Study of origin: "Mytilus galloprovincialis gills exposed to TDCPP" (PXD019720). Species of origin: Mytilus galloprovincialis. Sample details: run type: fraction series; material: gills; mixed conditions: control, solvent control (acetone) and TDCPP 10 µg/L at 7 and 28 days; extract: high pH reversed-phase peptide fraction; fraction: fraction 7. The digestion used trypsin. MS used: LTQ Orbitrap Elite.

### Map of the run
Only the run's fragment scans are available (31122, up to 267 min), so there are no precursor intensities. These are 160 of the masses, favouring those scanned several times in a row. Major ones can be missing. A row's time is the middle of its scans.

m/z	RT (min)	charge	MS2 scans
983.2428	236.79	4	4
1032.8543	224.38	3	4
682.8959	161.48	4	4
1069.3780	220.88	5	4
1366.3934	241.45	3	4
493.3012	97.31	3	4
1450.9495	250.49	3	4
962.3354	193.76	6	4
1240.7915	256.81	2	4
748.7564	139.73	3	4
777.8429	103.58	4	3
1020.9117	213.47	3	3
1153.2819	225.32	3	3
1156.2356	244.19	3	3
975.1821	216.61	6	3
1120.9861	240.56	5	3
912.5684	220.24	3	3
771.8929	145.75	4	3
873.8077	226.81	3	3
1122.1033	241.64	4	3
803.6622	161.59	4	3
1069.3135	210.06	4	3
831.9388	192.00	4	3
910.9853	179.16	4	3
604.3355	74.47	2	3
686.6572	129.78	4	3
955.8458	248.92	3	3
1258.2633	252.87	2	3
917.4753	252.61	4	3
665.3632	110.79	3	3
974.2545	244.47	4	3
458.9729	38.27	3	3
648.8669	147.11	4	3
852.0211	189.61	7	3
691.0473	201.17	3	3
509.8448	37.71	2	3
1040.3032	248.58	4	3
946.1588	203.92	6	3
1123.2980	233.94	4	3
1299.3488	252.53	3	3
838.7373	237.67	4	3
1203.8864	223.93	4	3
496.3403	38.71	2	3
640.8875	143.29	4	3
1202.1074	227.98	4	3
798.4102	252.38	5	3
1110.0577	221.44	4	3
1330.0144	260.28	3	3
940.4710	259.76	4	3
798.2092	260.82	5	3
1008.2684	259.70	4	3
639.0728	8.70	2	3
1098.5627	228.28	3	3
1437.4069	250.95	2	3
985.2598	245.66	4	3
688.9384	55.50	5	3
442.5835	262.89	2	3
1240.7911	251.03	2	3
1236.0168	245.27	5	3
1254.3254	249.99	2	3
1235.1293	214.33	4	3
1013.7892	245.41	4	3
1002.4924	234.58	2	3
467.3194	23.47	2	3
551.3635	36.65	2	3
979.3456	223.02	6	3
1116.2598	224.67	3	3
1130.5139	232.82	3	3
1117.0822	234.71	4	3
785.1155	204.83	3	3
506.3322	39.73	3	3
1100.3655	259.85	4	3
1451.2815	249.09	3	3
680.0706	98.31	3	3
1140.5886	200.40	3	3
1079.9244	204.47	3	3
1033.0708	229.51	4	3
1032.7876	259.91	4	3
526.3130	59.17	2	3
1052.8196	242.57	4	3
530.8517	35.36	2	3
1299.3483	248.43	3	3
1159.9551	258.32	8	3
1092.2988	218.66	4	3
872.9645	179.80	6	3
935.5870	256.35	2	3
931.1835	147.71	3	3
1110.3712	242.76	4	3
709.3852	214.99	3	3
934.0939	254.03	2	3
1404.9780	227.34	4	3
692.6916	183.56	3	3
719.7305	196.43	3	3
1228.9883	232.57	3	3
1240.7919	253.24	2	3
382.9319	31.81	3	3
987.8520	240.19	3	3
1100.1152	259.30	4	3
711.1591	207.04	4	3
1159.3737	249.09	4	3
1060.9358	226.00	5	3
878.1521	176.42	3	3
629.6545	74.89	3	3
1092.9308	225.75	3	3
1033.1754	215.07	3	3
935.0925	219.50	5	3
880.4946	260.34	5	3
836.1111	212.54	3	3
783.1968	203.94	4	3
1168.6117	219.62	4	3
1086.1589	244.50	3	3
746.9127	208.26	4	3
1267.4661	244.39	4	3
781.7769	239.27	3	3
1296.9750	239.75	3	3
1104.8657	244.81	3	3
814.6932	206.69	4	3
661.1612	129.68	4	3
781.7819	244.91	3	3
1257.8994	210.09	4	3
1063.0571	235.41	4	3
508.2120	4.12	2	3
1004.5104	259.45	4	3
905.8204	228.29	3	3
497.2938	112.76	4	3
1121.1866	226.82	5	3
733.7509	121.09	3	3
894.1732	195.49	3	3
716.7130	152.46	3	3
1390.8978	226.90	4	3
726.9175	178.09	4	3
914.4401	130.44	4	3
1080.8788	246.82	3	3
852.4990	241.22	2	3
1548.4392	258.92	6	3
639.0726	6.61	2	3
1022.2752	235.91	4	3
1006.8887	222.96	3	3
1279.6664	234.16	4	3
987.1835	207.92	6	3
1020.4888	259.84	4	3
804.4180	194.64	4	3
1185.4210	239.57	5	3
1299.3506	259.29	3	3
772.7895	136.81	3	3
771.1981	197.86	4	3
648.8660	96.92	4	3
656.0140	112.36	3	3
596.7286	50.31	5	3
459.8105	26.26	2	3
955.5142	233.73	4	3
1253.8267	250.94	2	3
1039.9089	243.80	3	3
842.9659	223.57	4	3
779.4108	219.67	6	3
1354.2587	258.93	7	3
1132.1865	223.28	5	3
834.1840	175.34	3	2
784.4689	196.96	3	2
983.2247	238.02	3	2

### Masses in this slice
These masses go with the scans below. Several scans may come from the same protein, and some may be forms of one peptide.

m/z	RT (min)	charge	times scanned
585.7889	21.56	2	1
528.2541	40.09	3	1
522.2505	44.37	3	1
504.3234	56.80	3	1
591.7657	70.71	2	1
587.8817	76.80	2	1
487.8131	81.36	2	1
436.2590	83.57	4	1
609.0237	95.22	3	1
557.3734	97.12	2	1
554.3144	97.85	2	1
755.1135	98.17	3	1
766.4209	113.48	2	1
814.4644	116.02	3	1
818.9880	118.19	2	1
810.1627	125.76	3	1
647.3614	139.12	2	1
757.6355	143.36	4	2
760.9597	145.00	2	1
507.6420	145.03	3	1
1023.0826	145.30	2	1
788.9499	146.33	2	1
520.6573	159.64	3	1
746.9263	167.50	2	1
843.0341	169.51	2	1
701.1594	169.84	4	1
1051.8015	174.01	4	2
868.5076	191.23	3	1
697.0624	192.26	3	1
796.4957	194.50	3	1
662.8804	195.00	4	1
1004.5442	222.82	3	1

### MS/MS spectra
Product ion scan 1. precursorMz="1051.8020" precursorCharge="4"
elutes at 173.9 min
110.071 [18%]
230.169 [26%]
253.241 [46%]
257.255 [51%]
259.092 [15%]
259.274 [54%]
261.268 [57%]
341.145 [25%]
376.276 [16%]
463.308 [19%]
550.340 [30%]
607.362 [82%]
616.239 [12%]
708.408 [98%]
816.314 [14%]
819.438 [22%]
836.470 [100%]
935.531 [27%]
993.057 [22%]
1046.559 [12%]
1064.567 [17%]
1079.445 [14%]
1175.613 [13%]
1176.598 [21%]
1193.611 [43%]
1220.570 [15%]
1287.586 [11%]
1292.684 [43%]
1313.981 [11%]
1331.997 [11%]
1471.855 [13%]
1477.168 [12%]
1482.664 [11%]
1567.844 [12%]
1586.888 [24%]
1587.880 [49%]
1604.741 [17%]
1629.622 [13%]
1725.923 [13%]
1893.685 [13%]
Peptide: [TMT6plex]-SVGC[Carbamidomethyl]K[TMT6plex]PIASIDHFLPENMGSAELVEEVQTGSSK[TMT6plex]
Assignment confidence: 0.90
Interpreted peaks: 110.07: imm. H, 230.17: intact tag, 259.09: EE internal, 341.15: PEN internal, 376.28: y1, 463.31: y2, 550.34: y3, 607.36: y4, 616.24: PENMGS internal, 708.41: y5, 819.44: y6-NH3, 836.47: y6, 935.53: y7, 1046.56: y8-H2O, 1064.57: y8, 1175.61: y9-H2O, 1176.60: y9-NH3, 1193.61: y9, 1292.68: y10, 1471.86: b10, 1586.89: b11

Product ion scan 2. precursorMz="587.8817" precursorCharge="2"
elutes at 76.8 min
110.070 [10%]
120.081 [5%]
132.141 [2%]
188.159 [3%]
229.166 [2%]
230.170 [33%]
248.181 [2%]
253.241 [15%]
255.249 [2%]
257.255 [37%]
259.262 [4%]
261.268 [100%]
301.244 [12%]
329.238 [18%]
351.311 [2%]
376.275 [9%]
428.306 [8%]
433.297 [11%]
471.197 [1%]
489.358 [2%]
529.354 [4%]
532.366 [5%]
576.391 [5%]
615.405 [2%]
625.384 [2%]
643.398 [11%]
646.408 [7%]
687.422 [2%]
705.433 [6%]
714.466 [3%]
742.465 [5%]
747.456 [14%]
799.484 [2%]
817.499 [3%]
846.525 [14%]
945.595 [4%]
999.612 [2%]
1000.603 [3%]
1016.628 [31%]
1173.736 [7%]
Peptide: [TMT6plex]-VVTNVGK[TMT6plex]
Assignment confidence: 0.99
Interpreted peaks: 230.17: intact tag, 301.24: a1, 329.24: b1, 376.28: y1, 428.31: b2, 433.30: y2, 529.35: b3, 532.37: y3, 615.41: a4, 625.38: b4-H2O, 643.40: b4, 646.41: y4, 714.47: a5, 742.47: b5, 747.46: y5, 799.48: b6, 846.53: y6

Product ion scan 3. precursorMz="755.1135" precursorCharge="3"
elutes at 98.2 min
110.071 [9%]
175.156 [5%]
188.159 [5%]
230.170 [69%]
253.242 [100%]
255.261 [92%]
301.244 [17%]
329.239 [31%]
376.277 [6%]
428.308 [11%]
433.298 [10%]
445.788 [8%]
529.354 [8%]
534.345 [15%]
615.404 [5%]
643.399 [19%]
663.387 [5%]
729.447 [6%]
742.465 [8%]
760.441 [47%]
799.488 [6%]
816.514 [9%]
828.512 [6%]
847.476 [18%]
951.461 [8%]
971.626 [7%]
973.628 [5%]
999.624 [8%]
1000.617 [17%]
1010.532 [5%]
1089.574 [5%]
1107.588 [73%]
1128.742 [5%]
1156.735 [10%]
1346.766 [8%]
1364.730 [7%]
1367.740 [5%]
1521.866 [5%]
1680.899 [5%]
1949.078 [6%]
Against scan 2, this peptide measures about 1088.57 Da heavier. Recurring here: that scan's b1, b2, b3, b4, b5, b6, y1 and y2.
Peptide: [TMT6plex]-VVTNVGK[TMT6plex]PYSPETGK[TMT6plex]
Assignment confidence: 0.99
Interpreted peaks: 230.17: intact tag, 301.24: a1, 329.24: b1, 376.28: y1, 428.31: b2, 433.30: y2, 529.35: b3, 534.35: y3, 615.40: a4, 643.40: b4, 663.39: y4, 742.47: b5, 760.44: y5, 799.49: b6, 847.48: y6, 1010.53: y7, 1089.57: y8-H2O, 1107.59: y8, 1156.74: b7, 1521.87: y10

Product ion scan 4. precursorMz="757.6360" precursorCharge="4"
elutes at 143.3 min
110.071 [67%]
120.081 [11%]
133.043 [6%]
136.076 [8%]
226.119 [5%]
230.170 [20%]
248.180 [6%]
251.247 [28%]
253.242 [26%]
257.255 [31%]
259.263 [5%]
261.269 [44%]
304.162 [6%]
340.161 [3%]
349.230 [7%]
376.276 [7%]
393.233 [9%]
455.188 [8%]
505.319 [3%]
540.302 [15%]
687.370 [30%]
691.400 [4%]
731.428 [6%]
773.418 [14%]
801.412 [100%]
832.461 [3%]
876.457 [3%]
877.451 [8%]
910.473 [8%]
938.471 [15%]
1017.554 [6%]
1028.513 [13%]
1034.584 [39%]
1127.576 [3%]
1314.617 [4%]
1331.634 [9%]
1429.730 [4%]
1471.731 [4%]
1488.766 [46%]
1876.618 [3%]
Peptide: [TMT6plex]-YFFNHINTC[Carbamidomethyl]LPQNDPFK[TMT6plex]EER
Assignment confidence: 0.90
Interpreted peaks: 110.07: imm. H, 120.08: imm. F, 133.04: imm. C(cam), 136.08: imm. Y, 226.12: PQ internal, 230.17: intact tag, 304.16: y2, 340.16: PQN internal, 393.23: b1, 455.19: PQND internal, 540.30: b2, 687.37: b3, 731.43: PFK[TMT6plex]E internal, 773.42: a4, 801.41: b4, 910.47: a5, 938.47: b5, 1017.55: y6-NH3, 1034.58: y6, 1471.73: y10-NH3, 1488.77: y10

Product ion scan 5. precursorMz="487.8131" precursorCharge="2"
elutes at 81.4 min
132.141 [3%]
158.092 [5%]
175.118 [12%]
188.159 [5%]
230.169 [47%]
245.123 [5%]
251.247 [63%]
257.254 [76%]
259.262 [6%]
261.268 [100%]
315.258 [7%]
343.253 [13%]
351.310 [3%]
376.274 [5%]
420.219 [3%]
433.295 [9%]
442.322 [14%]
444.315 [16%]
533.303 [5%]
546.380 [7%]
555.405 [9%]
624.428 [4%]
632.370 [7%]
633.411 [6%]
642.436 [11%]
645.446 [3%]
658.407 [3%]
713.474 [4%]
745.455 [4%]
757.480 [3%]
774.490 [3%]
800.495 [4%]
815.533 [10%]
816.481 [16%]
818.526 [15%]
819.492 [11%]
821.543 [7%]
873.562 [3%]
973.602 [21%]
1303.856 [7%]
Peptide: [TMT6plex]-LVISASR
Assignment confidence: 0.99
Interpreted peaks: 158.09: y1-NH3, 175.12: y1, 230.17: intact tag, 245.12: y2-NH3, 315.26: a1, 343.25: b1, 420.22: y4, 442.32: b2, 533.30: y5, 555.41: b3, 624.43: b4-H2O, 632.37: y6, 642.44: b4, 713.47: b5

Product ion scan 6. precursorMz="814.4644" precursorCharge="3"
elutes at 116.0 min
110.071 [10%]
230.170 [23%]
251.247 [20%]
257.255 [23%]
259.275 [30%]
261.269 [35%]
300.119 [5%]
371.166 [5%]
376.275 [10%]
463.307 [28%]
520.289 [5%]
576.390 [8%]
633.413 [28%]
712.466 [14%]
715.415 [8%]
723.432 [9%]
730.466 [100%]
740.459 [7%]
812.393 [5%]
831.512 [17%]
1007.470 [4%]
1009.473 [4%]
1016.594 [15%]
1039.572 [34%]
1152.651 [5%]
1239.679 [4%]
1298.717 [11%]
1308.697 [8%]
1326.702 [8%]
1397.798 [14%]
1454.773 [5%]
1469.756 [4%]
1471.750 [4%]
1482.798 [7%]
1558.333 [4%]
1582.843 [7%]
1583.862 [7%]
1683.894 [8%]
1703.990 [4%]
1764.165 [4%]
Peptide: [TMT6plex]-RAPSVPSDLSSVGQTPGLSK[TMT6plex]
Assignment confidence: 0.99
Interpreted peaks: 230.17: intact tag, 300.12: PSD internal, 376.28: y1, 463.31: y2, 520.29: b8++, 576.39: y3, 633.41: y4, 712.47: a5, 723.43: b5-NH3, 730.47: y5, 740.46: b5, 831.51: y6, 1016.59: y8, 1039.57: b8, 1152.65: b9, 1239.68: b10, 1308.70: b11-H2O, 1482.80: b13, 1683.89: y15-H2O

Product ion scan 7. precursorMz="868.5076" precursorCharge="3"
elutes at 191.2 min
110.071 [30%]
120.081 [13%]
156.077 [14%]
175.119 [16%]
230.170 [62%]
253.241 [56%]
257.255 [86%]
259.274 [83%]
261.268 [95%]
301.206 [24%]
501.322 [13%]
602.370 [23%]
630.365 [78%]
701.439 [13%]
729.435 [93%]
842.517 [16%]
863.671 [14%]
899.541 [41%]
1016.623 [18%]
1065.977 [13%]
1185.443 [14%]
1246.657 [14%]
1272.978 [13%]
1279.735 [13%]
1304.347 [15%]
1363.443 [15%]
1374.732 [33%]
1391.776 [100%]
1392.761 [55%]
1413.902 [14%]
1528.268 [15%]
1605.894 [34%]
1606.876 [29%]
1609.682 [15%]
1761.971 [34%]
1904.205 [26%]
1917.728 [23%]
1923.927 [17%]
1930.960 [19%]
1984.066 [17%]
Peptide: [TMT6plex]-ALSEVIGVTLPYDK[TMT6plex]LEEIR
Assignment confidence: 0.99
Interpreted peaks: 175.12: y1, 230.17: intact tag, 301.21: b1, 501.32: b3, 602.37: a4, 630.37: b4, 701.44: a5, 729.44: b5, 842.52: b6, 899.54: b7, 1016.62: y6, 1374.73: y9-NH3, 1391.78: y9, 1605.89: y11, 1761.97: y13

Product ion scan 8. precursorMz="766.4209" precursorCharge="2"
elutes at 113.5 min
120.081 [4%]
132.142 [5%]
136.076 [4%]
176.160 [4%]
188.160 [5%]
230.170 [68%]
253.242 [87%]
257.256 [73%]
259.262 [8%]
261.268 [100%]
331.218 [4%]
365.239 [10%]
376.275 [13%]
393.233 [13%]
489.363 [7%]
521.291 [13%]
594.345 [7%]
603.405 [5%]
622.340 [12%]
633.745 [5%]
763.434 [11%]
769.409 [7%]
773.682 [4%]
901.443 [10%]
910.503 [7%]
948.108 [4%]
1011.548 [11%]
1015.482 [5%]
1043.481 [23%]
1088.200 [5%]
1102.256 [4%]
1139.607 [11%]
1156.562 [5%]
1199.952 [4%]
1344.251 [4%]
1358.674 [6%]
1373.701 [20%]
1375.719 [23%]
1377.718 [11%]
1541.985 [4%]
Peptide: [TMT6plex]-YQTFC[Carbamidomethyl]NLK[TMT6plex]
Assignment confidence: 0.99
Interpreted peaks: 120.08: imm. F, 136.08: imm. Y, 230.17: intact tag, 365.24: a1, 376.28: y1, 393.23: b1, 489.36: y2, 521.29: b2, 594.35: a3, 603.41: y3, 622.34: b3, 763.43: y4, 769.41: b4, 910.50: y5, 1011.55: y6, 1015.48: a6, 1043.48: b6, 1139.61: y7, 1156.56: b7

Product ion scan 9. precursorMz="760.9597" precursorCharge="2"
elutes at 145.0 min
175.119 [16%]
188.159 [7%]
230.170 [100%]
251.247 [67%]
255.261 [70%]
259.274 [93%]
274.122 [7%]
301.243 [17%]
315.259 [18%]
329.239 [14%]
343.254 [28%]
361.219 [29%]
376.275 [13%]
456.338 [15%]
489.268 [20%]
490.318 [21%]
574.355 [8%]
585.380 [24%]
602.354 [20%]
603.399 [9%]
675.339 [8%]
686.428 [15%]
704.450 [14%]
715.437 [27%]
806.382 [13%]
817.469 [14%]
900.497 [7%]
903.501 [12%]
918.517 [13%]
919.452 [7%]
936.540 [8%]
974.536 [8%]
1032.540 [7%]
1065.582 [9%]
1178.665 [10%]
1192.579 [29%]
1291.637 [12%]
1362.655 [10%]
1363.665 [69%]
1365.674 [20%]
Peptide: [TMT6plex]-LLETMTINK[TMT6plex]
Assignment confidence: 0.99
Interpreted peaks: 230.17: intact tag, 315.26: a1, 343.25: b1, 376.28: y1, 456.34: b2, 490.32: y2, 585.38: b3, 603.40: y3, 686.43: b4, 704.45: y4, 817.47: b5, 900.50: b6-H2O, 918.52: b6, 936.54: y6, 1065.58: y7, 1178.67: y8
Likely co-fragmented peptide: [TMT6plex]-VC[Carbamidomethyl]LIMGAADSVR [z=2] - 175.12: y1, 361.22: y3, 489.27: b2, 602.35: b3, 675.34: y7, 715.44: b4, 806.38: y8, 903.50: b6, 974.54: b7, 1192.58: y11

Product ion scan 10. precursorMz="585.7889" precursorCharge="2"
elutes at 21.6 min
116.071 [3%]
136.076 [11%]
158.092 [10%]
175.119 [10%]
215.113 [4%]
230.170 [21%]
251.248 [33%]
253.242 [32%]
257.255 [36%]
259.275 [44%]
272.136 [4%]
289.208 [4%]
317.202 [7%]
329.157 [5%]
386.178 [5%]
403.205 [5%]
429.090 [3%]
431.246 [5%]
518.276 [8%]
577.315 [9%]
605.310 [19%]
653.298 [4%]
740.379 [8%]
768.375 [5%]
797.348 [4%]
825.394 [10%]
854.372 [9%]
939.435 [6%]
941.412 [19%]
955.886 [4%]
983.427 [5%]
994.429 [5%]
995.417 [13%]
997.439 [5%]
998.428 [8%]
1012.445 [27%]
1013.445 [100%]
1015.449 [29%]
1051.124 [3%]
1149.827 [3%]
Peptide: [TMT6plex]-SGGSSYGGGGR
Assignment confidence: 0.99
Interpreted peaks: 136.08: imm. Y, 158.09: y1-NH3, 175.12: y1, 215.11: y2-NH3, 230.17: intact tag, 272.14: y3-NH3, 289.21: a1, 317.20: b1, 329.16: y4-NH3, 386.18: y5-NH3, 403.21: y5, 431.25: b3, 518.28: b4, 577.32: a5, 605.31: b5, 653.30: y7, 740.38: a6, 768.38: b6, 797.35: y9, 825.39: b7, 854.37: y10, 939.44: b9

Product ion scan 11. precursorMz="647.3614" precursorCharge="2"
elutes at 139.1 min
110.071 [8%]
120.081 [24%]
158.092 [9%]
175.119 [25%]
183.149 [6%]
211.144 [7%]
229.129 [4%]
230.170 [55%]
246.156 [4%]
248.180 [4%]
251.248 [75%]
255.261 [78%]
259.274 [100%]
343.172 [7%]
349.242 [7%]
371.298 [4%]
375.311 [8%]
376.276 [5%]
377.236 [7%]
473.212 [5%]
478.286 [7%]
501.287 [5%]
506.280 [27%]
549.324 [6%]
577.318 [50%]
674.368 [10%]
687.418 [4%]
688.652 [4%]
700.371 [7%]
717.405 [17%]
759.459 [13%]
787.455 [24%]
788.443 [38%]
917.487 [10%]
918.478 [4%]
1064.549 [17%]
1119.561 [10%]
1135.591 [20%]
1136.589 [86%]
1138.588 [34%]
Peptide: [TMT6plex]-FEAPLFNAR
Assignment confidence: 0.99
Interpreted peaks: 120.08: imm. F, 158.09: y1-NH3, 175.12: y1, 229.13: y2-NH3, 230.17: intact tag, 246.16: y2, 343.17: y3-NH3, 349.24: a1, 377.24: b1, 478.29: a2, 506.28: b2, 549.32: a3, 577.32: b3, 674.37: b4, 700.37: y6-NH3, 717.41: y6, 759.46: a5, 787.46: b5, 788.44: y7, 917.49: y8

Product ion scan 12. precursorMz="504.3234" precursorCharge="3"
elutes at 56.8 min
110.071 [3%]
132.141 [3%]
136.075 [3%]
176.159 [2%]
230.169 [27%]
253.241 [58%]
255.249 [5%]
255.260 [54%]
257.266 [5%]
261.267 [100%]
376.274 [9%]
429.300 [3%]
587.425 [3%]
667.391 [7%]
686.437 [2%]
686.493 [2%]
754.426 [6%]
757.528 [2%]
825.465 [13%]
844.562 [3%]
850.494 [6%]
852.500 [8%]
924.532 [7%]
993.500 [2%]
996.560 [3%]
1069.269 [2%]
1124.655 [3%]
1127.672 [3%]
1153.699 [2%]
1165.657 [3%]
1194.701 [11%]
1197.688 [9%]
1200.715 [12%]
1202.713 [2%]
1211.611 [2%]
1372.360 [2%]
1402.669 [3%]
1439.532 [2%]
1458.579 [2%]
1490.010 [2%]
Peptide: [TMT6plex]-K[TMT6plex]VASYQK[TMT6plex]
Assignment confidence: 0.90
Interpreted peaks: 136.08: imm. Y, 230.17: intact tag, 376.27: y1, 587.43: b1, 667.39: y3, 686.49: b2, 754.43: y4, 757.53: b3, 825.47: y5, 844.56: b4, 924.53: y6

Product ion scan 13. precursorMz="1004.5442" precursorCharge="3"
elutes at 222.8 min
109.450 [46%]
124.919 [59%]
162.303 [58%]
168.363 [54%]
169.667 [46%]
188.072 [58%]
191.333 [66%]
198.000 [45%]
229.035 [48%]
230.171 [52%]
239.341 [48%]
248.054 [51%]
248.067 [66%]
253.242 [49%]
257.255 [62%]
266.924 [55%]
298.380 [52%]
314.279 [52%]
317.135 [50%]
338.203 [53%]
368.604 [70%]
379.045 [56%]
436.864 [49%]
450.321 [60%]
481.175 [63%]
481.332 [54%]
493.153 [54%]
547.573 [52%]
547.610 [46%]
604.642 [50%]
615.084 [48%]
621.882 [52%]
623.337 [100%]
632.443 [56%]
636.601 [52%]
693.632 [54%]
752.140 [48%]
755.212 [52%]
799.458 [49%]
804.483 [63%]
Peptide: unknown

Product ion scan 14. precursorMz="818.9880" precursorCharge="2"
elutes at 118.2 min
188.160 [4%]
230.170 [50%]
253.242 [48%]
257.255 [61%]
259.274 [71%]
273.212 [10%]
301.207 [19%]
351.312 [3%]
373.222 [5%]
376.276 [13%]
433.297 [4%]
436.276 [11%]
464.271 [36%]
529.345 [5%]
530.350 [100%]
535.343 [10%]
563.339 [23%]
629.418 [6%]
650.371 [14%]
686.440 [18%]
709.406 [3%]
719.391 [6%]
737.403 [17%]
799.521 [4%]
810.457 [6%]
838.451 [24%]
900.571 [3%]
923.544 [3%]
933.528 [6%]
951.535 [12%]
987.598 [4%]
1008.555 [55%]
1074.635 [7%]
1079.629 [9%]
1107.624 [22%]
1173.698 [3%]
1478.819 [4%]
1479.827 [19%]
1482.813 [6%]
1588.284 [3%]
Peptide: [TMT6plex]-AYVSSTIGVPGK[TMT6plex]
Assignment confidence: 0.99
Interpreted peaks: 230.17: intact tag, 273.21: a1, 301.21: b1, 376.28: y1, 433.30: y2, 436.28: a2, 464.27: b2, 530.35: y3, 535.34: a3, 563.34: b3, 629.42: y4, 650.37: b4, 686.44: y5, 709.41: a5, 719.39: b5-H2O, 737.40: b5, 799.52: y6, 810.46: a6, 838.45: b6, 900.57: y7, 923.54: a7, 933.53: b7-H2O, 951.54: b7, 987.60: y8, 1008.56: b8, 1074.64: y9, 1079.63: a9, 1107.62: b9, 1173.70: y10

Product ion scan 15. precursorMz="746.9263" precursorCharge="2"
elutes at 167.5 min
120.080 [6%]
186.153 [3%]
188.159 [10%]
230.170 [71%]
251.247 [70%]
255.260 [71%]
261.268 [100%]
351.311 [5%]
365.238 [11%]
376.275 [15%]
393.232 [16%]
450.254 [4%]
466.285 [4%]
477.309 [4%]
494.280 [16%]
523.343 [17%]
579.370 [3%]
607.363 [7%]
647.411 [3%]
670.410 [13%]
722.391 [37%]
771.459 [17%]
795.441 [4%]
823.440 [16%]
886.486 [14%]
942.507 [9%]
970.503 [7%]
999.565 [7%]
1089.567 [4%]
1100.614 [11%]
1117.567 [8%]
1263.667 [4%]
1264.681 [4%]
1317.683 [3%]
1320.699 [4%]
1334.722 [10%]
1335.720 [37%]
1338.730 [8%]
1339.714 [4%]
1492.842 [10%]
Peptide: [TMT6plex]-YTLDTFFK[TMT6plex]
Assignment confidence: 0.99
Interpreted peaks: 120.08: imm. F, 230.17: intact tag, 365.24: a1, 376.28: y1, 393.23: b1, 466.29: a2, 494.28: b2, 523.34: y2, 579.37: a3, 607.36: b3, 670.41: y3, 722.39: b4, 771.46: y4, 795.44: a5, 823.44: b5, 886.49: y5, 942.51: a6, 970.50: b6, 999.57: y6, 1100.61: y7, 1117.57: b7, 1492.84: p

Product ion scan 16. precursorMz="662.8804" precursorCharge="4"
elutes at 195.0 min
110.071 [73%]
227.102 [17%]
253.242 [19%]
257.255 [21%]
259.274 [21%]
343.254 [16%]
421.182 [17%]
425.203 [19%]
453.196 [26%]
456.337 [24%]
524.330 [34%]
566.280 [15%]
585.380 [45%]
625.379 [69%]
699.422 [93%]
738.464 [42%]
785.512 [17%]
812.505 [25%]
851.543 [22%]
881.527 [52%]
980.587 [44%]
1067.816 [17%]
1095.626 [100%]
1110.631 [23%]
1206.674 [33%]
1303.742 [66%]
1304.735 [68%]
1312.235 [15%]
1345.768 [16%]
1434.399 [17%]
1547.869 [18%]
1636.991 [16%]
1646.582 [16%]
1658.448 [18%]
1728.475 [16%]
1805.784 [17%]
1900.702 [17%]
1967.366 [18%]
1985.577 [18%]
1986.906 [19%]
Peptide: [TMT6plex]-LLENLS[Dehydrated]VDHLPPEEIITHVLR
Assignment confidence: 0.75
Competing matches: [TMT6plex]-LLENLSVD[Dehydrated]HLPPEEIITHVLR (prob. 0.15)
The doubt is over which residue is modified.
Interpreted peaks, taking the likeliest candidate: 110.07: imm. H, 227.10: PE internal, 343.25: b1, 421.18: S[Dehydrated]VDH internal, 453.20: PPEE internal, 456.34: b2, 524.33: y4, 566.28: PPEEI internal, 585.38: b3, 625.38: y5, 699.42: b4, 738.46: y6, 812.51: b5, 851.54: y7, 881.53: b6, 980.59: b7, 1095.63: b8, 1206.67: y10, 1303.74: y11, 1304.74: y11 iso1, 1345.77: b10

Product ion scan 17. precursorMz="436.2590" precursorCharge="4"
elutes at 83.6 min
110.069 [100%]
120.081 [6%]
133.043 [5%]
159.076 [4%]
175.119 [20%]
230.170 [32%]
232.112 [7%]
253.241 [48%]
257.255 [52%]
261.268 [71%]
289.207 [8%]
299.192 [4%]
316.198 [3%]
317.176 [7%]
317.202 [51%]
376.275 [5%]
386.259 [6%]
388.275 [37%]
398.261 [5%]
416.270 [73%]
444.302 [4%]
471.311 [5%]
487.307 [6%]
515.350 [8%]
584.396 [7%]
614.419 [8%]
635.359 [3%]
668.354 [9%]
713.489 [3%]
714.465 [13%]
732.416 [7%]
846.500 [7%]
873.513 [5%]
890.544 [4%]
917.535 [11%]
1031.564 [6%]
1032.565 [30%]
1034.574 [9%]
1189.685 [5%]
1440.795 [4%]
Peptide: [TMT6plex]-SVHDALC[Carbamidomethyl]VVK[TMT6plex]R
Assignment confidence: 0.99
Interpreted peaks: 110.07: imm. H, 133.04: imm. C(cam), 175.12: y1, 230.17: intact tag, 289.21: a1, 317.20: b1, 388.28: a2, 398.26: b2-H2O, 416.27: b2, 515.35: y2-NH3, 614.42: y3-NH3, 668.35: b4, 713.49: y4-NH3, 873.51: y5-NH3, 890.54: y5, 1189.69: y8

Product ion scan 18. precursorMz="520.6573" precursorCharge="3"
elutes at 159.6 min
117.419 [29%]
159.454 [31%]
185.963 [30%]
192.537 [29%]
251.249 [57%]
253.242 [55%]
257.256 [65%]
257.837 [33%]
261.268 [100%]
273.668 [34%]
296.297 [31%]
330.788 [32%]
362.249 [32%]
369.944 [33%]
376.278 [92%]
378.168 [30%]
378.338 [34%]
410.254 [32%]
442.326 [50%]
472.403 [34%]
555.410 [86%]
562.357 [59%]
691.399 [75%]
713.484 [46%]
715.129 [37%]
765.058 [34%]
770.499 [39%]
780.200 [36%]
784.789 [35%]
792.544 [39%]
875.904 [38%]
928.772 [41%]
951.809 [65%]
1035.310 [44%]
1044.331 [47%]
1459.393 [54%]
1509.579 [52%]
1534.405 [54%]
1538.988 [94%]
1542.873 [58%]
Peptide: [TMT6plex]-LVLASGVEWK[TMT6plex]
Assignment confidence: 0.99
Interpreted peaks: 376.28: y1, 442.33: b2, 555.41: b3, 562.36: y2, 691.40: y3, 713.48: b5, 770.50: b6

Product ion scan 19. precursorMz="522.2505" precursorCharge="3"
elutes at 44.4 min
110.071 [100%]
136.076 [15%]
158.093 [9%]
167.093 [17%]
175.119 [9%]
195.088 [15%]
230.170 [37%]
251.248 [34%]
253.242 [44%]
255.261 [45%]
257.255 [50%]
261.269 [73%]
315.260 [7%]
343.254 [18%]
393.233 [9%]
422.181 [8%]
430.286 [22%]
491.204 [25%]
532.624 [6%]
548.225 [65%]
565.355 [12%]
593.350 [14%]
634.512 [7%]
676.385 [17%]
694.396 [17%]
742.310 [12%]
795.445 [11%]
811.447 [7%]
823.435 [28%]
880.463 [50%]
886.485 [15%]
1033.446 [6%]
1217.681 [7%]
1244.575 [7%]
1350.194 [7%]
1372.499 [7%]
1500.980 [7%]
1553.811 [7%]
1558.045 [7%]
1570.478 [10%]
Peptide: [TMT6plex]-ISYTEGHGS[Dehydrated]SC[Carbamidomethyl]R
Assignment confidence: 0.85
Competing matches: [TMT6plex]-ISYTEGHGSS[Dehydrated]C[Carbamidomethyl]R (prob. 0.05)
The doubt is over which residue is modified.
Interpreted peaks, taking the likeliest candidate: 110.07: imm. H, 136.08: imm. Y, 158.09: y1-NH3, 167.09: GH-CO internal, 175.12: y1, 195.09: GH internal, 230.17: intact tag, 315.26: a1, 343.25: b1, 422.18: y3, 430.29: b2, 491.20: y4, 548.23: y5, 565.36: a3, 593.35: b3, 676.39: b4-H2O, 694.40: b4, 742.31: y7, 795.45: a5, 823.44: b5, 880.46: b6

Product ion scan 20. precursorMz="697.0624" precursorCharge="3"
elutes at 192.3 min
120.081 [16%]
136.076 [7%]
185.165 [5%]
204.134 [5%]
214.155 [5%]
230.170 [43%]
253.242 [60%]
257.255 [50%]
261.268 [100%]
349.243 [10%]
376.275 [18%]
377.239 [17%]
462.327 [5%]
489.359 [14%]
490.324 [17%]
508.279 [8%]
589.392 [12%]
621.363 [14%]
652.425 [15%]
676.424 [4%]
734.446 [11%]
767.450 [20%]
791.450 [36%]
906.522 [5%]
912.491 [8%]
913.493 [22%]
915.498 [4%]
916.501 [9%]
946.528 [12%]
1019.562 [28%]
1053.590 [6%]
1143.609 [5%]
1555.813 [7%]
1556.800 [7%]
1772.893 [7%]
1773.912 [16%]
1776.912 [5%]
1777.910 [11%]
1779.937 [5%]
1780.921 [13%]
Peptide: [TMT6plex]-FLVSDIDFRDYIK[TMT6plex]
Assignment confidence: 0.99
Interpreted peaks: 120.08: imm. F, 136.08: imm. Y, 230.17: intact tag, 349.24: a1, 376.28: y1, 377.24: b1, 462.33: a2, 489.36: y2, 490.32: b2, 589.39: b3, 652.43: y3, 676.42: b4, 767.45: y4, 791.45: b5, 906.52: y5-NH3, 1019.56: b7, 1053.59: y6-NH3

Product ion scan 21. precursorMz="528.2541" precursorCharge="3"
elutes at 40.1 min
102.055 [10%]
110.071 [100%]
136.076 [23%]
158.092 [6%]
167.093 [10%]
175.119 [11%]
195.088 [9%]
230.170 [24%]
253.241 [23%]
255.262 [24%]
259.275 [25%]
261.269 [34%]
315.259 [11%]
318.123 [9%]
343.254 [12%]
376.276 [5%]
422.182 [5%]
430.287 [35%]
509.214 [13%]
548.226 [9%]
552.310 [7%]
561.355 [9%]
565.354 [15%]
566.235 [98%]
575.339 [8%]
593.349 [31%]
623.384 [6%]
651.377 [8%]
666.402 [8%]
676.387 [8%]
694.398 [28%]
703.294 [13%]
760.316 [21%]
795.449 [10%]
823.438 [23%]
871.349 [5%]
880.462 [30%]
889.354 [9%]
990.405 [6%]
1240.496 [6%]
Compared with scan 19, this peptide measures about 18.01 Da heavier. The peaks in common include scan 19's b1, b2, b3, b4, b5, b6, y1 and y3. Shifted by that mass: scan 19's y4 to 509.21, y5 to 566.24, y7 to 760.32.
Peptide: [TMT6plex]-ISYTEGHGSSC[Carbamidomethyl]R
Assignment confidence: 0.99
Interpreted peaks: 102.06: imm. E, 110.07: imm. H, 136.08: imm. Y, 158.09: y1-NH3, 167.09: GH-CO internal, 175.12: y1, 195.09: GH internal, 230.17: intact tag, 315.26: a1, 318.12: y2-NH3, 343.25: b1, 422.18: y3, 430.29: b2, 509.21: y4, 548.23: y5-H2O, 565.35: a3, 566.24: y5, 575.34: b3-H2O, 593.35: b3, 666.40: a4, 676.39: b4-H2O, 694.40: b4, 703.29: y6, 760.32: y7, 795.45: a5, 823.44: b5, 871.35: y8-H2O, 880.46: b6, 889.35: y8, 990.41: y9, 1240.50: y11

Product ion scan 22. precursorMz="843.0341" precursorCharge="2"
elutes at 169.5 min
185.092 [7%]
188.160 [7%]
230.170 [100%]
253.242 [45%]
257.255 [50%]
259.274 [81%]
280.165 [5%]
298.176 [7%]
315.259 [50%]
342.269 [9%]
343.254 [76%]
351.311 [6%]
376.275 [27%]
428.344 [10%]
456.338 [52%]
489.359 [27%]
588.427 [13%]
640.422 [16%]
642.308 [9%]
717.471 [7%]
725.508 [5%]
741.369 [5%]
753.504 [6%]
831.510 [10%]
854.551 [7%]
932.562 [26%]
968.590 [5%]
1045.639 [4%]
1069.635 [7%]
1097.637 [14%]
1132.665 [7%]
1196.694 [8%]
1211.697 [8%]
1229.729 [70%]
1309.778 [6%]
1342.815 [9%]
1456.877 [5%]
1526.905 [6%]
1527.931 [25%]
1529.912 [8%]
Peptide: [TMT6plex]-ILPSITNEVLK[TMT6plex]
Assignment confidence: 0.99
Interpreted peaks: 185.09: PS internal, 230.17: intact tag, 280.17: LPS-H2O internal, 298.18: LPS internal, 315.26: a1, 343.25: b1, 376.28: y1, 428.34: a2, 456.34: b2, 489.36: y2, 588.43: y3, 640.42: b4, 642.31: PSITNE internal, 717.47: y4, 725.51: a5, 753.50: b5, 831.51: y5, 854.55: b6, 932.56: y6, 968.59: b7, 1045.64: y7, 1097.64: b8, 1132.67: y8, 1196.69: b9, 1229.73: y9, 1309.78: b10, 1342.82: y10

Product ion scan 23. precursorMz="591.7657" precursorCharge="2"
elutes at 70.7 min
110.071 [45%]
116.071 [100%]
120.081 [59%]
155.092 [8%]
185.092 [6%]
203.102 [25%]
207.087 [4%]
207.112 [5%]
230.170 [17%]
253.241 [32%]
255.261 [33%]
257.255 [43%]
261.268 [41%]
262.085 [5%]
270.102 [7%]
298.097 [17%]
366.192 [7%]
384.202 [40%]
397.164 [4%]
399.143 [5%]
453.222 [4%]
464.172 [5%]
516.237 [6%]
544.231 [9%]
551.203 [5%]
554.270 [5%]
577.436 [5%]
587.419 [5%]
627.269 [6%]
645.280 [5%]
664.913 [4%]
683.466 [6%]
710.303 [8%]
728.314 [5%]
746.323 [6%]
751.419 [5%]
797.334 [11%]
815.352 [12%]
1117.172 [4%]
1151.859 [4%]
Peptide: FVHC[Carbamidomethyl]TTSFSP
Assignment confidence: 0.99
Interpreted peaks: 110.07: imm. H, 116.07: y1, 120.08: imm. F, 185.09: y2-H2O, 203.10: y2, 262.09: C[Carbamidomethyl]T internal, 270.10: HC[Carbamidomethyl]-CO internal, 298.10: HC[Carbamidomethyl] internal, 366.19: b3-H2O, 384.20: b3, 397.16: VHC[Carbamidomethyl] internal, 399.14: HC[Carbamidomethyl]T internal, 516.24: a4, 544.23: b4, 627.27: b5-H2O, 645.28: b5, 728.31: b6-H2O, 746.32: b6, 815.35: b7-H2O

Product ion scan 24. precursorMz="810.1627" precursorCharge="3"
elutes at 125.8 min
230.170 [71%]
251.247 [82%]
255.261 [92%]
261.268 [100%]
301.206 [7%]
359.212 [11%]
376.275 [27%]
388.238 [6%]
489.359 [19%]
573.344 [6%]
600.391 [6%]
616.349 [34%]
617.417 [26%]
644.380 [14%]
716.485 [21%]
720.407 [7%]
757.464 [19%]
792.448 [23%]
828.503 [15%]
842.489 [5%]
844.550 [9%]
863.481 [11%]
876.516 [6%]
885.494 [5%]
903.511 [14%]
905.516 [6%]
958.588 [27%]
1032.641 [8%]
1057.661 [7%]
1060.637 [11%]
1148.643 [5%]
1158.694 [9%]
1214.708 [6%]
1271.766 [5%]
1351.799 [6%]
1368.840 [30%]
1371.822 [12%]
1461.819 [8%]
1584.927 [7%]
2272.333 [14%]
Peptide: [TMT6plex]-ASLDSK[TMT6plex]PLTVNQVQLK[TMT6plex]
Assignment confidence: 0.99
Interpreted peaks: 230.17: intact tag, 301.21: b1, 376.28: y1, 388.24: b2, 489.36: y2, 600.39: y3-NH3, 616.35: b4, 617.42: y3, 716.49: y4, 844.55: y5, 958.59: y6, 1032.64: a6, 1057.66: y7, 1060.64: b6, 1158.69: y8, 1368.84: y10, 1371.82: b9, 1584.93: b11
Likely co-fragmented peptide: [TMT6plex]-EITALAPSTMK[TMT6plex] [z=2] - 573.34: b3, 644.38: b4, 757.46: b5, 792.45: y5, 828.50: b6, 863.48: y6

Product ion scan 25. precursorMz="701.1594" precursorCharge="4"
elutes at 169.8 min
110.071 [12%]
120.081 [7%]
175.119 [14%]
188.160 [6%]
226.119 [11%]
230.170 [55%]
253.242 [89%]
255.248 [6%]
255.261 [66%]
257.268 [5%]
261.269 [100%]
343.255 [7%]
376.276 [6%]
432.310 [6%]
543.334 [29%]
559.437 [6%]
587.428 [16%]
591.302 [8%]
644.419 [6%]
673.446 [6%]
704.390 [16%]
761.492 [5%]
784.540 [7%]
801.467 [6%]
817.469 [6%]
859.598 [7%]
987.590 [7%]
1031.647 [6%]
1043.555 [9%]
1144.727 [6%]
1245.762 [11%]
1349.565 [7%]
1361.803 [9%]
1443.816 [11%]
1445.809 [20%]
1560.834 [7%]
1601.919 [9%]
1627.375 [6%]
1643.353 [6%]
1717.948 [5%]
Peptide: [TMT6plex]-K[TMT6plex]PQLC[Carbamidomethyl]N[Deamidated]GLATDIDK[TMT6plex]LLASR
Assignment confidence: 0.65
Interpreted peaks: 175.12: y1, 230.17: intact tag, 543.33: b5++, 559.44: a1, 587.43: b1, 784.54: a3, 801.47: y13++, 1031.65: y7, 1144.73: y8, 1601.92: y13

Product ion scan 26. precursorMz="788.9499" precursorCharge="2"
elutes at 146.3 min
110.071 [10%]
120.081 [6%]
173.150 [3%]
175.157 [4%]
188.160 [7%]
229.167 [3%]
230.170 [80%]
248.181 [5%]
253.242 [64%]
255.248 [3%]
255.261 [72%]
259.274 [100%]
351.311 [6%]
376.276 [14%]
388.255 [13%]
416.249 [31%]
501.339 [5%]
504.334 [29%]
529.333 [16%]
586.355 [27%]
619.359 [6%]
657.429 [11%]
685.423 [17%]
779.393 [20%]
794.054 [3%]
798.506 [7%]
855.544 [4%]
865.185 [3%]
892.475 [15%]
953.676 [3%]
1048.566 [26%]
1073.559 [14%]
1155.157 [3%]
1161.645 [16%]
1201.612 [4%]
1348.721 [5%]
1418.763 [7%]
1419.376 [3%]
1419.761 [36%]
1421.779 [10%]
Peptide: [TMT6plex]-WIGVIC[Carbamidomethyl]DGAK[TMT6plex]
Assignment confidence: 0.99
Interpreted peaks: 230.17: intact tag, 376.28: y1, 388.26: a1, 416.25: b1, 501.34: a2, 504.33: y3, 529.33: b2, 586.36: b3, 619.36: y4, 657.43: a4, 685.42: b4, 779.39: y5, 798.51: b5, 892.48: y6, 1048.57: y8, 1073.56: b7, 1161.65: y9, 1201.61: b9

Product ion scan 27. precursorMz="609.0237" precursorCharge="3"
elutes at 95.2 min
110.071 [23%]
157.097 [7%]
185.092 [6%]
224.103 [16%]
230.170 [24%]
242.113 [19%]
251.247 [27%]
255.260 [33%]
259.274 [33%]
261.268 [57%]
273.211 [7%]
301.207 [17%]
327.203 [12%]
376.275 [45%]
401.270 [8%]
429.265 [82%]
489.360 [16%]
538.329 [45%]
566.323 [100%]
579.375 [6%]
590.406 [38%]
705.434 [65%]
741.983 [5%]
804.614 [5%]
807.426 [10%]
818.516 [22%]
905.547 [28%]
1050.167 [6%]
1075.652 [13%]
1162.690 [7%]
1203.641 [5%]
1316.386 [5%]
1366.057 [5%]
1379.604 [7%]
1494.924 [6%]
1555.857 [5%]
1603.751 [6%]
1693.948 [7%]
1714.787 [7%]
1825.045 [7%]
Peptide: [TMT6plex]-AQHPSGLSIDTIK[TMT6plex]
Assignment confidence: 0.99
Interpreted peaks: 110.07: imm. H, 157.10: PS-CO internal, 185.09: PS internal, 224.10: PSG-H2O internal, 230.17: intact tag, 242.11: PSG internal, 273.21: a1, 301.21: b1, 376.28: y1, 401.27: a2, 429.27: b2, 489.36: y2, 538.33: y8++, 566.32: b3, 590.41: y3, 705.43: y4, 807.43: b6, 818.52: y5, 905.55: y6, 1075.65: y8, 1162.69: y9, 1825.05: p

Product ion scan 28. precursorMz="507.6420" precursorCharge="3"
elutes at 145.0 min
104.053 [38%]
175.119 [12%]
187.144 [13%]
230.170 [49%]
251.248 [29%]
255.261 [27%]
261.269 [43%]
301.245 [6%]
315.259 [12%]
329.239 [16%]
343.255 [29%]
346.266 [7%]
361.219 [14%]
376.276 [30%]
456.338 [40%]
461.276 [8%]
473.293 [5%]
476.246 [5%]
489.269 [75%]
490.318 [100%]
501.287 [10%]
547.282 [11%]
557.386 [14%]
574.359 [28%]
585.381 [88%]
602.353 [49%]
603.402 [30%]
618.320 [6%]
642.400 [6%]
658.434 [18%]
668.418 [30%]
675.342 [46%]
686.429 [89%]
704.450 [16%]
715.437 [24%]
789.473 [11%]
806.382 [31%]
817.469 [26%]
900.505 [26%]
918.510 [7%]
Same neutral mass as scan 9, in a different charge state and at about the same time. Shared peaks include that scan's b3, b4, b5, b6, y1, y2, y3 and y4.
Peptide: [TMT6plex]-LLETMTINK[TMT6plex]
Assignment confidence: 0.99
Interpreted peaks: 104.05: imm. M, 230.17: intact tag, 315.26: a1, 343.26: b1, 376.28: y1, 456.34: b2, 473.29: y2-NH3, 490.32: y2, 557.39: a3, 585.38: b3, 603.40: y3, 658.43: a4, 668.42: b4-H2O, 686.43: b4, 704.45: y4, 789.47: a5, 817.47: b5, 900.51: b6-H2O, 918.51: b6

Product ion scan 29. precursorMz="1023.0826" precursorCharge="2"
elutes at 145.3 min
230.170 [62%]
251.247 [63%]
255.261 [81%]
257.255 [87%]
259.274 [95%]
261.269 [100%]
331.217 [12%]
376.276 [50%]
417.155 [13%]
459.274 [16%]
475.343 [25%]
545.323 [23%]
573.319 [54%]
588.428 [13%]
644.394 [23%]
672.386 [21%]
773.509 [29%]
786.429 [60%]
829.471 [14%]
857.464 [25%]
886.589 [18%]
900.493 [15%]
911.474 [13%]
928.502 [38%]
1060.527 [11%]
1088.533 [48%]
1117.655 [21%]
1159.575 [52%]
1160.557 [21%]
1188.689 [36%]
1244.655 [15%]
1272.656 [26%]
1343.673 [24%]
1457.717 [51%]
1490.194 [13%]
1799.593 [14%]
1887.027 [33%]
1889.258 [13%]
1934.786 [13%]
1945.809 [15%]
Peptide: [TMT6plex]-TQNVNAAC[Carbamidomethyl]AIANIVK[TMT6plex]
Assignment confidence: 0.99
Interpreted peaks: 230.17: intact tag, 331.22: b1, 376.28: y1, 417.16: NAAC[Carbamidomethyl] internal, 459.27: b2, 475.34: y2, 545.32: a3, 573.32: b3, 588.43: y3, 644.39: a4, 672.39: b4, 773.51: y5, 786.43: b5, 829.47: a6, 857.46: b6, 886.59: y6, 911.47: b7-NH3, 928.50: b7, 1088.53: b8, 1117.66: y8, 1159.58: b9, 1188.69: y9, 1244.66: a10, 1272.66: b10, 1343.67: b11, 1457.72: b12

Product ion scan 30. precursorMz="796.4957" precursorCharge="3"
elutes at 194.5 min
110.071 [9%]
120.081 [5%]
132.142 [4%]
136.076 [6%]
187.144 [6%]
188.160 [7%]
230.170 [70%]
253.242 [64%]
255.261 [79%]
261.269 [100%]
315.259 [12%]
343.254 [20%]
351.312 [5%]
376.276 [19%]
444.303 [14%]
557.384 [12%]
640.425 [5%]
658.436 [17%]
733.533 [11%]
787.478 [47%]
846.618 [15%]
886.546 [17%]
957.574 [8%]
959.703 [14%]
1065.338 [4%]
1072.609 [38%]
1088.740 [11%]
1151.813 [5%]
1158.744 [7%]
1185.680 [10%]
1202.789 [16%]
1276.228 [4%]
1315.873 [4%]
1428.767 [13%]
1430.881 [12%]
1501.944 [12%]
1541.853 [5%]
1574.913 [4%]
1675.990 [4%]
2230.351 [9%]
Peptide: [TMT6plex]-LTLTEVADLNELLK[TMT6plex]K[TMT6plex]
Assignment confidence: 0.99
Interpreted peaks: 230.17: intact tag, 315.26: a1, 343.25: b1, 376.28: y1, 444.30: b2, 557.38: b3, 640.43: b4-H2O, 658.44: b4, 733.53: y2, 787.48: b5, 846.62: y3, 886.55: b6, 957.57: b7, 959.70: y4, 1072.61: b8, 1088.74: y5, 1185.68: b9, 1202.79: y6, 1315.87: y7, 1428.77: b11, 1430.88: y8, 1501.94: y9, 1541.85: b12

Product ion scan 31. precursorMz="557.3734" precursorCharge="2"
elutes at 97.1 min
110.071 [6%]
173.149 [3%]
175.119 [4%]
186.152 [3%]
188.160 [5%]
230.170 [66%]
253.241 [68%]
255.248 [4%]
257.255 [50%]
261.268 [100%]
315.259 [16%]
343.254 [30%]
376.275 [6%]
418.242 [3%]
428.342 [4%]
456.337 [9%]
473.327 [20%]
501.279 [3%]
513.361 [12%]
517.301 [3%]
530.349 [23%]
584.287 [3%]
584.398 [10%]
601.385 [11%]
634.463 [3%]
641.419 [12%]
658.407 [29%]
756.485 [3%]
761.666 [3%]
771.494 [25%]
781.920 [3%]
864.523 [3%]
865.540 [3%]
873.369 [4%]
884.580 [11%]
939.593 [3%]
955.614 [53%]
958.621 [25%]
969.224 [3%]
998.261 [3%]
Peptide: [TMT6plex]-LLGAGPK[TMT6plex]
Assignment confidence: 0.99
Interpreted peaks: 230.17: intact tag, 315.26: a1, 343.25: b1, 376.28: y1, 428.34: a2, 456.34: b2, 473.33: y2, 513.36: b3, 530.35: y3, 584.40: b4, 601.39: y4, 641.42: b5, 658.41: y5, 771.49: y6

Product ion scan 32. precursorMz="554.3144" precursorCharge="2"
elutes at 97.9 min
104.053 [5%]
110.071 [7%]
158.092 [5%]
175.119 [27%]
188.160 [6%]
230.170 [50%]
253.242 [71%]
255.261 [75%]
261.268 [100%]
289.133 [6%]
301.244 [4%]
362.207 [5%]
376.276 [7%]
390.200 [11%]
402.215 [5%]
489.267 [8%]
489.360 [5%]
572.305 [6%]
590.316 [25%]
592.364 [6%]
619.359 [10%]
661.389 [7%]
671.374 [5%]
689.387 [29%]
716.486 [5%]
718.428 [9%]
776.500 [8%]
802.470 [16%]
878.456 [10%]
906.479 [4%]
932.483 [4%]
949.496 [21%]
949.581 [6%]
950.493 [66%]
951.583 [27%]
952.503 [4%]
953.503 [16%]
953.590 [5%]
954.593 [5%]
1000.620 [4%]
Peptide: [TMT6plex]-C[Carbamidomethyl]VTVLMR
Assignment confidence: 0.99
Interpreted peaks: 104.05: imm. M, 158.09: y1-NH3, 175.12: y1, 230.17: intact tag, 289.13: y2-NH3, 362.21: a1, 390.20: b1, 402.22: y3-NH3, 489.27: b2, 572.31: b3-H2O, 590.32: b3, 619.36: y5, 661.39: a4, 671.37: b4-H2O, 689.39: b4, 718.43: y6, 802.47: b5

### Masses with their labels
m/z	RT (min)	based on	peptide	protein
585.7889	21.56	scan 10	[TMT6plex]-SGGSSYGGGGR	Heterogeneous nuclear ribonucleoprotein U-like protein 1 (A0A8B6GMB0)
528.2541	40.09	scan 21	[TMT6plex]-ISYTEGHGSSC[Carbamidomethyl]R	Link domain-containing protein (A0A8B6BRW7)
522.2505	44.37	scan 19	[TMT6plex]-ISYTEGHGS[Dehydrated]SC[Carbamidomethyl]R (site uncertain)	Link domain-containing protein (A0A8B6BRW7)
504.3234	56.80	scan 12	[TMT6plex]-K[TMT6plex]VASYQK[TMT6plex]	Link domain-containing protein (A0A8B6BRW7)
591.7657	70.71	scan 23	FVHC[Carbamidomethyl]TTSFSP	Link domain-containing protein (A0A8B6BRW7)
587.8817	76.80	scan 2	[TMT6plex]-VVTNVGK[TMT6plex]	C1q domain-containing protein (A0A8B6EX07)
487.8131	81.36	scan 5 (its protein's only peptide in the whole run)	[TMT6plex]-LVISASR	SHSP domain-containing protein (A0A8B6ETN9) (rests on one peptide)
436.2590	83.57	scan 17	[TMT6plex]-SVHDALC[Carbamidomethyl]VVK[TMT6plex]R	T-complex protein 1 subunit alpha (A0A8B6DIG2)
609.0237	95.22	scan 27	[TMT6plex]-AQHPSGLSIDTIK[TMT6plex]	Link domain-containing protein (A0A8B6BRW7)
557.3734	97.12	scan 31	[TMT6plex]-LLGAGPK[TMT6plex]	Link domain-containing protein (A0A8B6BRW7)
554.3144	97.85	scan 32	[TMT6plex]-C[Carbamidomethyl]VTVLMR	T-complex protein 1 subunit delta (A0A8B6FND3)
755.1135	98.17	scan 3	[TMT6plex]-VVTNVGK[TMT6plex]PYSPETGK[TMT6plex]	C1q domain-containing protein (A0A8B6EX07)
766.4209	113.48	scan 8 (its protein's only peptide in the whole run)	[TMT6plex]-YQTFC[Carbamidomethyl]NLK[TMT6plex]	Corticotropin-releasing factor-binding protein (A0A8B6EQT0) (rests on one peptide)
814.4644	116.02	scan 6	[TMT6plex]-RAPSVPSDLSSVGQTPGLSK[TMT6plex]	Dynactin subunit 1 (A0A8B6H2H4)
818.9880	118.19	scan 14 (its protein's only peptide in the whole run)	[TMT6plex]-AYVSSTIGVPGK[TMT6plex]	Deubiquitinating enzyme eIF3f (A0A8B6BFM6) (rests on one peptide)
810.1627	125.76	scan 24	[TMT6plex]-ASLDSK[TMT6plex]PLTVNQVQLK[TMT6plex]	NADH-ubiquinone oxidoreductase 75 kDa subunit, mitochondrial (A0A8B6H6W6)
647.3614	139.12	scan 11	[TMT6plex]-FEAPLFNAR	NADH-ubiquinone oxidoreductase 75 kDa subunit, mitochondrial (A0A8B6H6W6)
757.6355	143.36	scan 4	[TMT6plex]-YFFNHINTC[Carbamidomethyl]LPQNDPFK[TMT6plex]EER	Arachidonate 5-lipoxygenase (A0A8B6EVT8)
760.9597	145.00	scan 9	[TMT6plex]-LLETMTINK[TMT6plex]	Arachidonate 5-lipoxygenase (A0A8B6EVT8)
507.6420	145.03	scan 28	[TMT6plex]-LLETMTINK[TMT6plex]	Arachidonate 5-lipoxygenase (A0A8B6EVT8)
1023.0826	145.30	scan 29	[TMT6plex]-TQNVNAAC[Carbamidomethyl]AIANIVK[TMT6plex]	T-complex protein 1 subunit alpha (A0A8B6DIG2)
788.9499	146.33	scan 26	[TMT6plex]-WIGVIC[Carbamidomethyl]DGAK[TMT6plex]	Dynactin subunit 1 (A0A8B6H2H4)
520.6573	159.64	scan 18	[TMT6plex]-LVLASGVEWK[TMT6plex]	Arachidonate 5-lipoxygenase (A0A8B6EVT8)
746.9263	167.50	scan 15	[TMT6plex]-YTLDTFFK[TMT6plex]	Arachidonate 5-lipoxygenase (A0A8B6EVT8)
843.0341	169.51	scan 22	[TMT6plex]-ILPSITNEVLK[TMT6plex]	Prohibitin (A0A8B6G5S6)
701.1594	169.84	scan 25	[TMT6plex]-K[TMT6plex]PQLC[Carbamidomethyl]N[Deamidated]GLATDIDK[TMT6plex]LLASR (uncertain)	Link domain-containing protein (A0A8B6BRW7), if the peptide is right
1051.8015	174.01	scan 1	[TMT6plex]-SVGC[Carbamidomethyl]K[TMT6plex]PIASIDHFLPENMGSAELVEEVQTGSSK[TMT6plex]	T-complex protein 1 subunit delta (A0A8B6FND3)
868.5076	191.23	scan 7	[TMT6plex]-ALSEVIGVTLPYDK[TMT6plex]LEEIR	NADH-ubiquinone oxidoreductase 75 kDa subunit, mitochondrial (A0A8B6H6W6)
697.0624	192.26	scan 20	[TMT6plex]-FLVSDIDFRDYIK[TMT6plex]	Link domain-containing protein (A0A8B6BRW7)
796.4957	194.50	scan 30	[TMT6plex]-LTLTEVADLNELLK[TMT6plex]K[TMT6plex]	Large ribosomal subunit protein bL12m (A0A8B6DAJ6)
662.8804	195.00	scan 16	[TMT6plex]-LLENLS[Dehydrated]VDHLPPEEIITHVLR (site uncertain)	Heterogeneous nuclear ribonucleoprotein U-like protein 1 (A0A8B6GMB0)
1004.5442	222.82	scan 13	no label	-

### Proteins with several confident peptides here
- Scans 1 and 32: 2 peptides of T-complex protein 1 subunit delta (MGAL_10B055591, A0A8B6FND3). These scans cover residues 1238-1270 and 1283-1289 of its 1438 residues.
- Scans 2 and 3: 2 peptides of C1q domain-containing protein (MGAL_10B086487, A0A8B6EX07). These scans cover residues 78-92 of its 183 residues.
- Scans 4, 9, 15, 18 and 28: 4 peptides of Arachidonate 5-lipoxygenase (MGAL_10B037563, A0A8B6EVT8). These scans cover residues 36-43, 111-130, 185-194 and 586-594 of its 660 residues.
- Scans 6 and 26: 2 peptides of Dynactin subunit 1 (MGAL_10B038610, A0A8B6H2H4). These scans cover residues 37-46 and 130-149 of its 910 residues.
- Scans 7, 11 and 24: 3 peptides of NADH-ubiquinone oxidoreductase 75 kDa subunit, mitochondrial (MGAL_10B061494, A0A8B6H6W6). These scans cover residues 503-511, 719-737 and 771-786 of its 816 residues.
- Scans 10 and 16: 2 peptides of Heterogeneous nuclear ribonucleoprotein U-like protein 1 (MGAL_10B089237, A0A8B6GMB0). These scans cover residues 287-307 and 696-706 of its 823 residues.
- Scans 12, 19, 20, 21, 23, 27 and 31: 6 peptides of Link domain-containing protein (MGAL_10B058414, A0A8B6BRW7). These scans cover residues 353-365, 407-413, 661-680, 846-857 and 1069-1078 of its 1078 residues. Scan 25 may belong here too.
- Scans 17 and 29: 2 peptides of T-complex protein 1 subunit alpha (MGAL_10B085441, A0A8B6DIG2). These scans cover residues 22-36 and 402-412 of its 566 residues.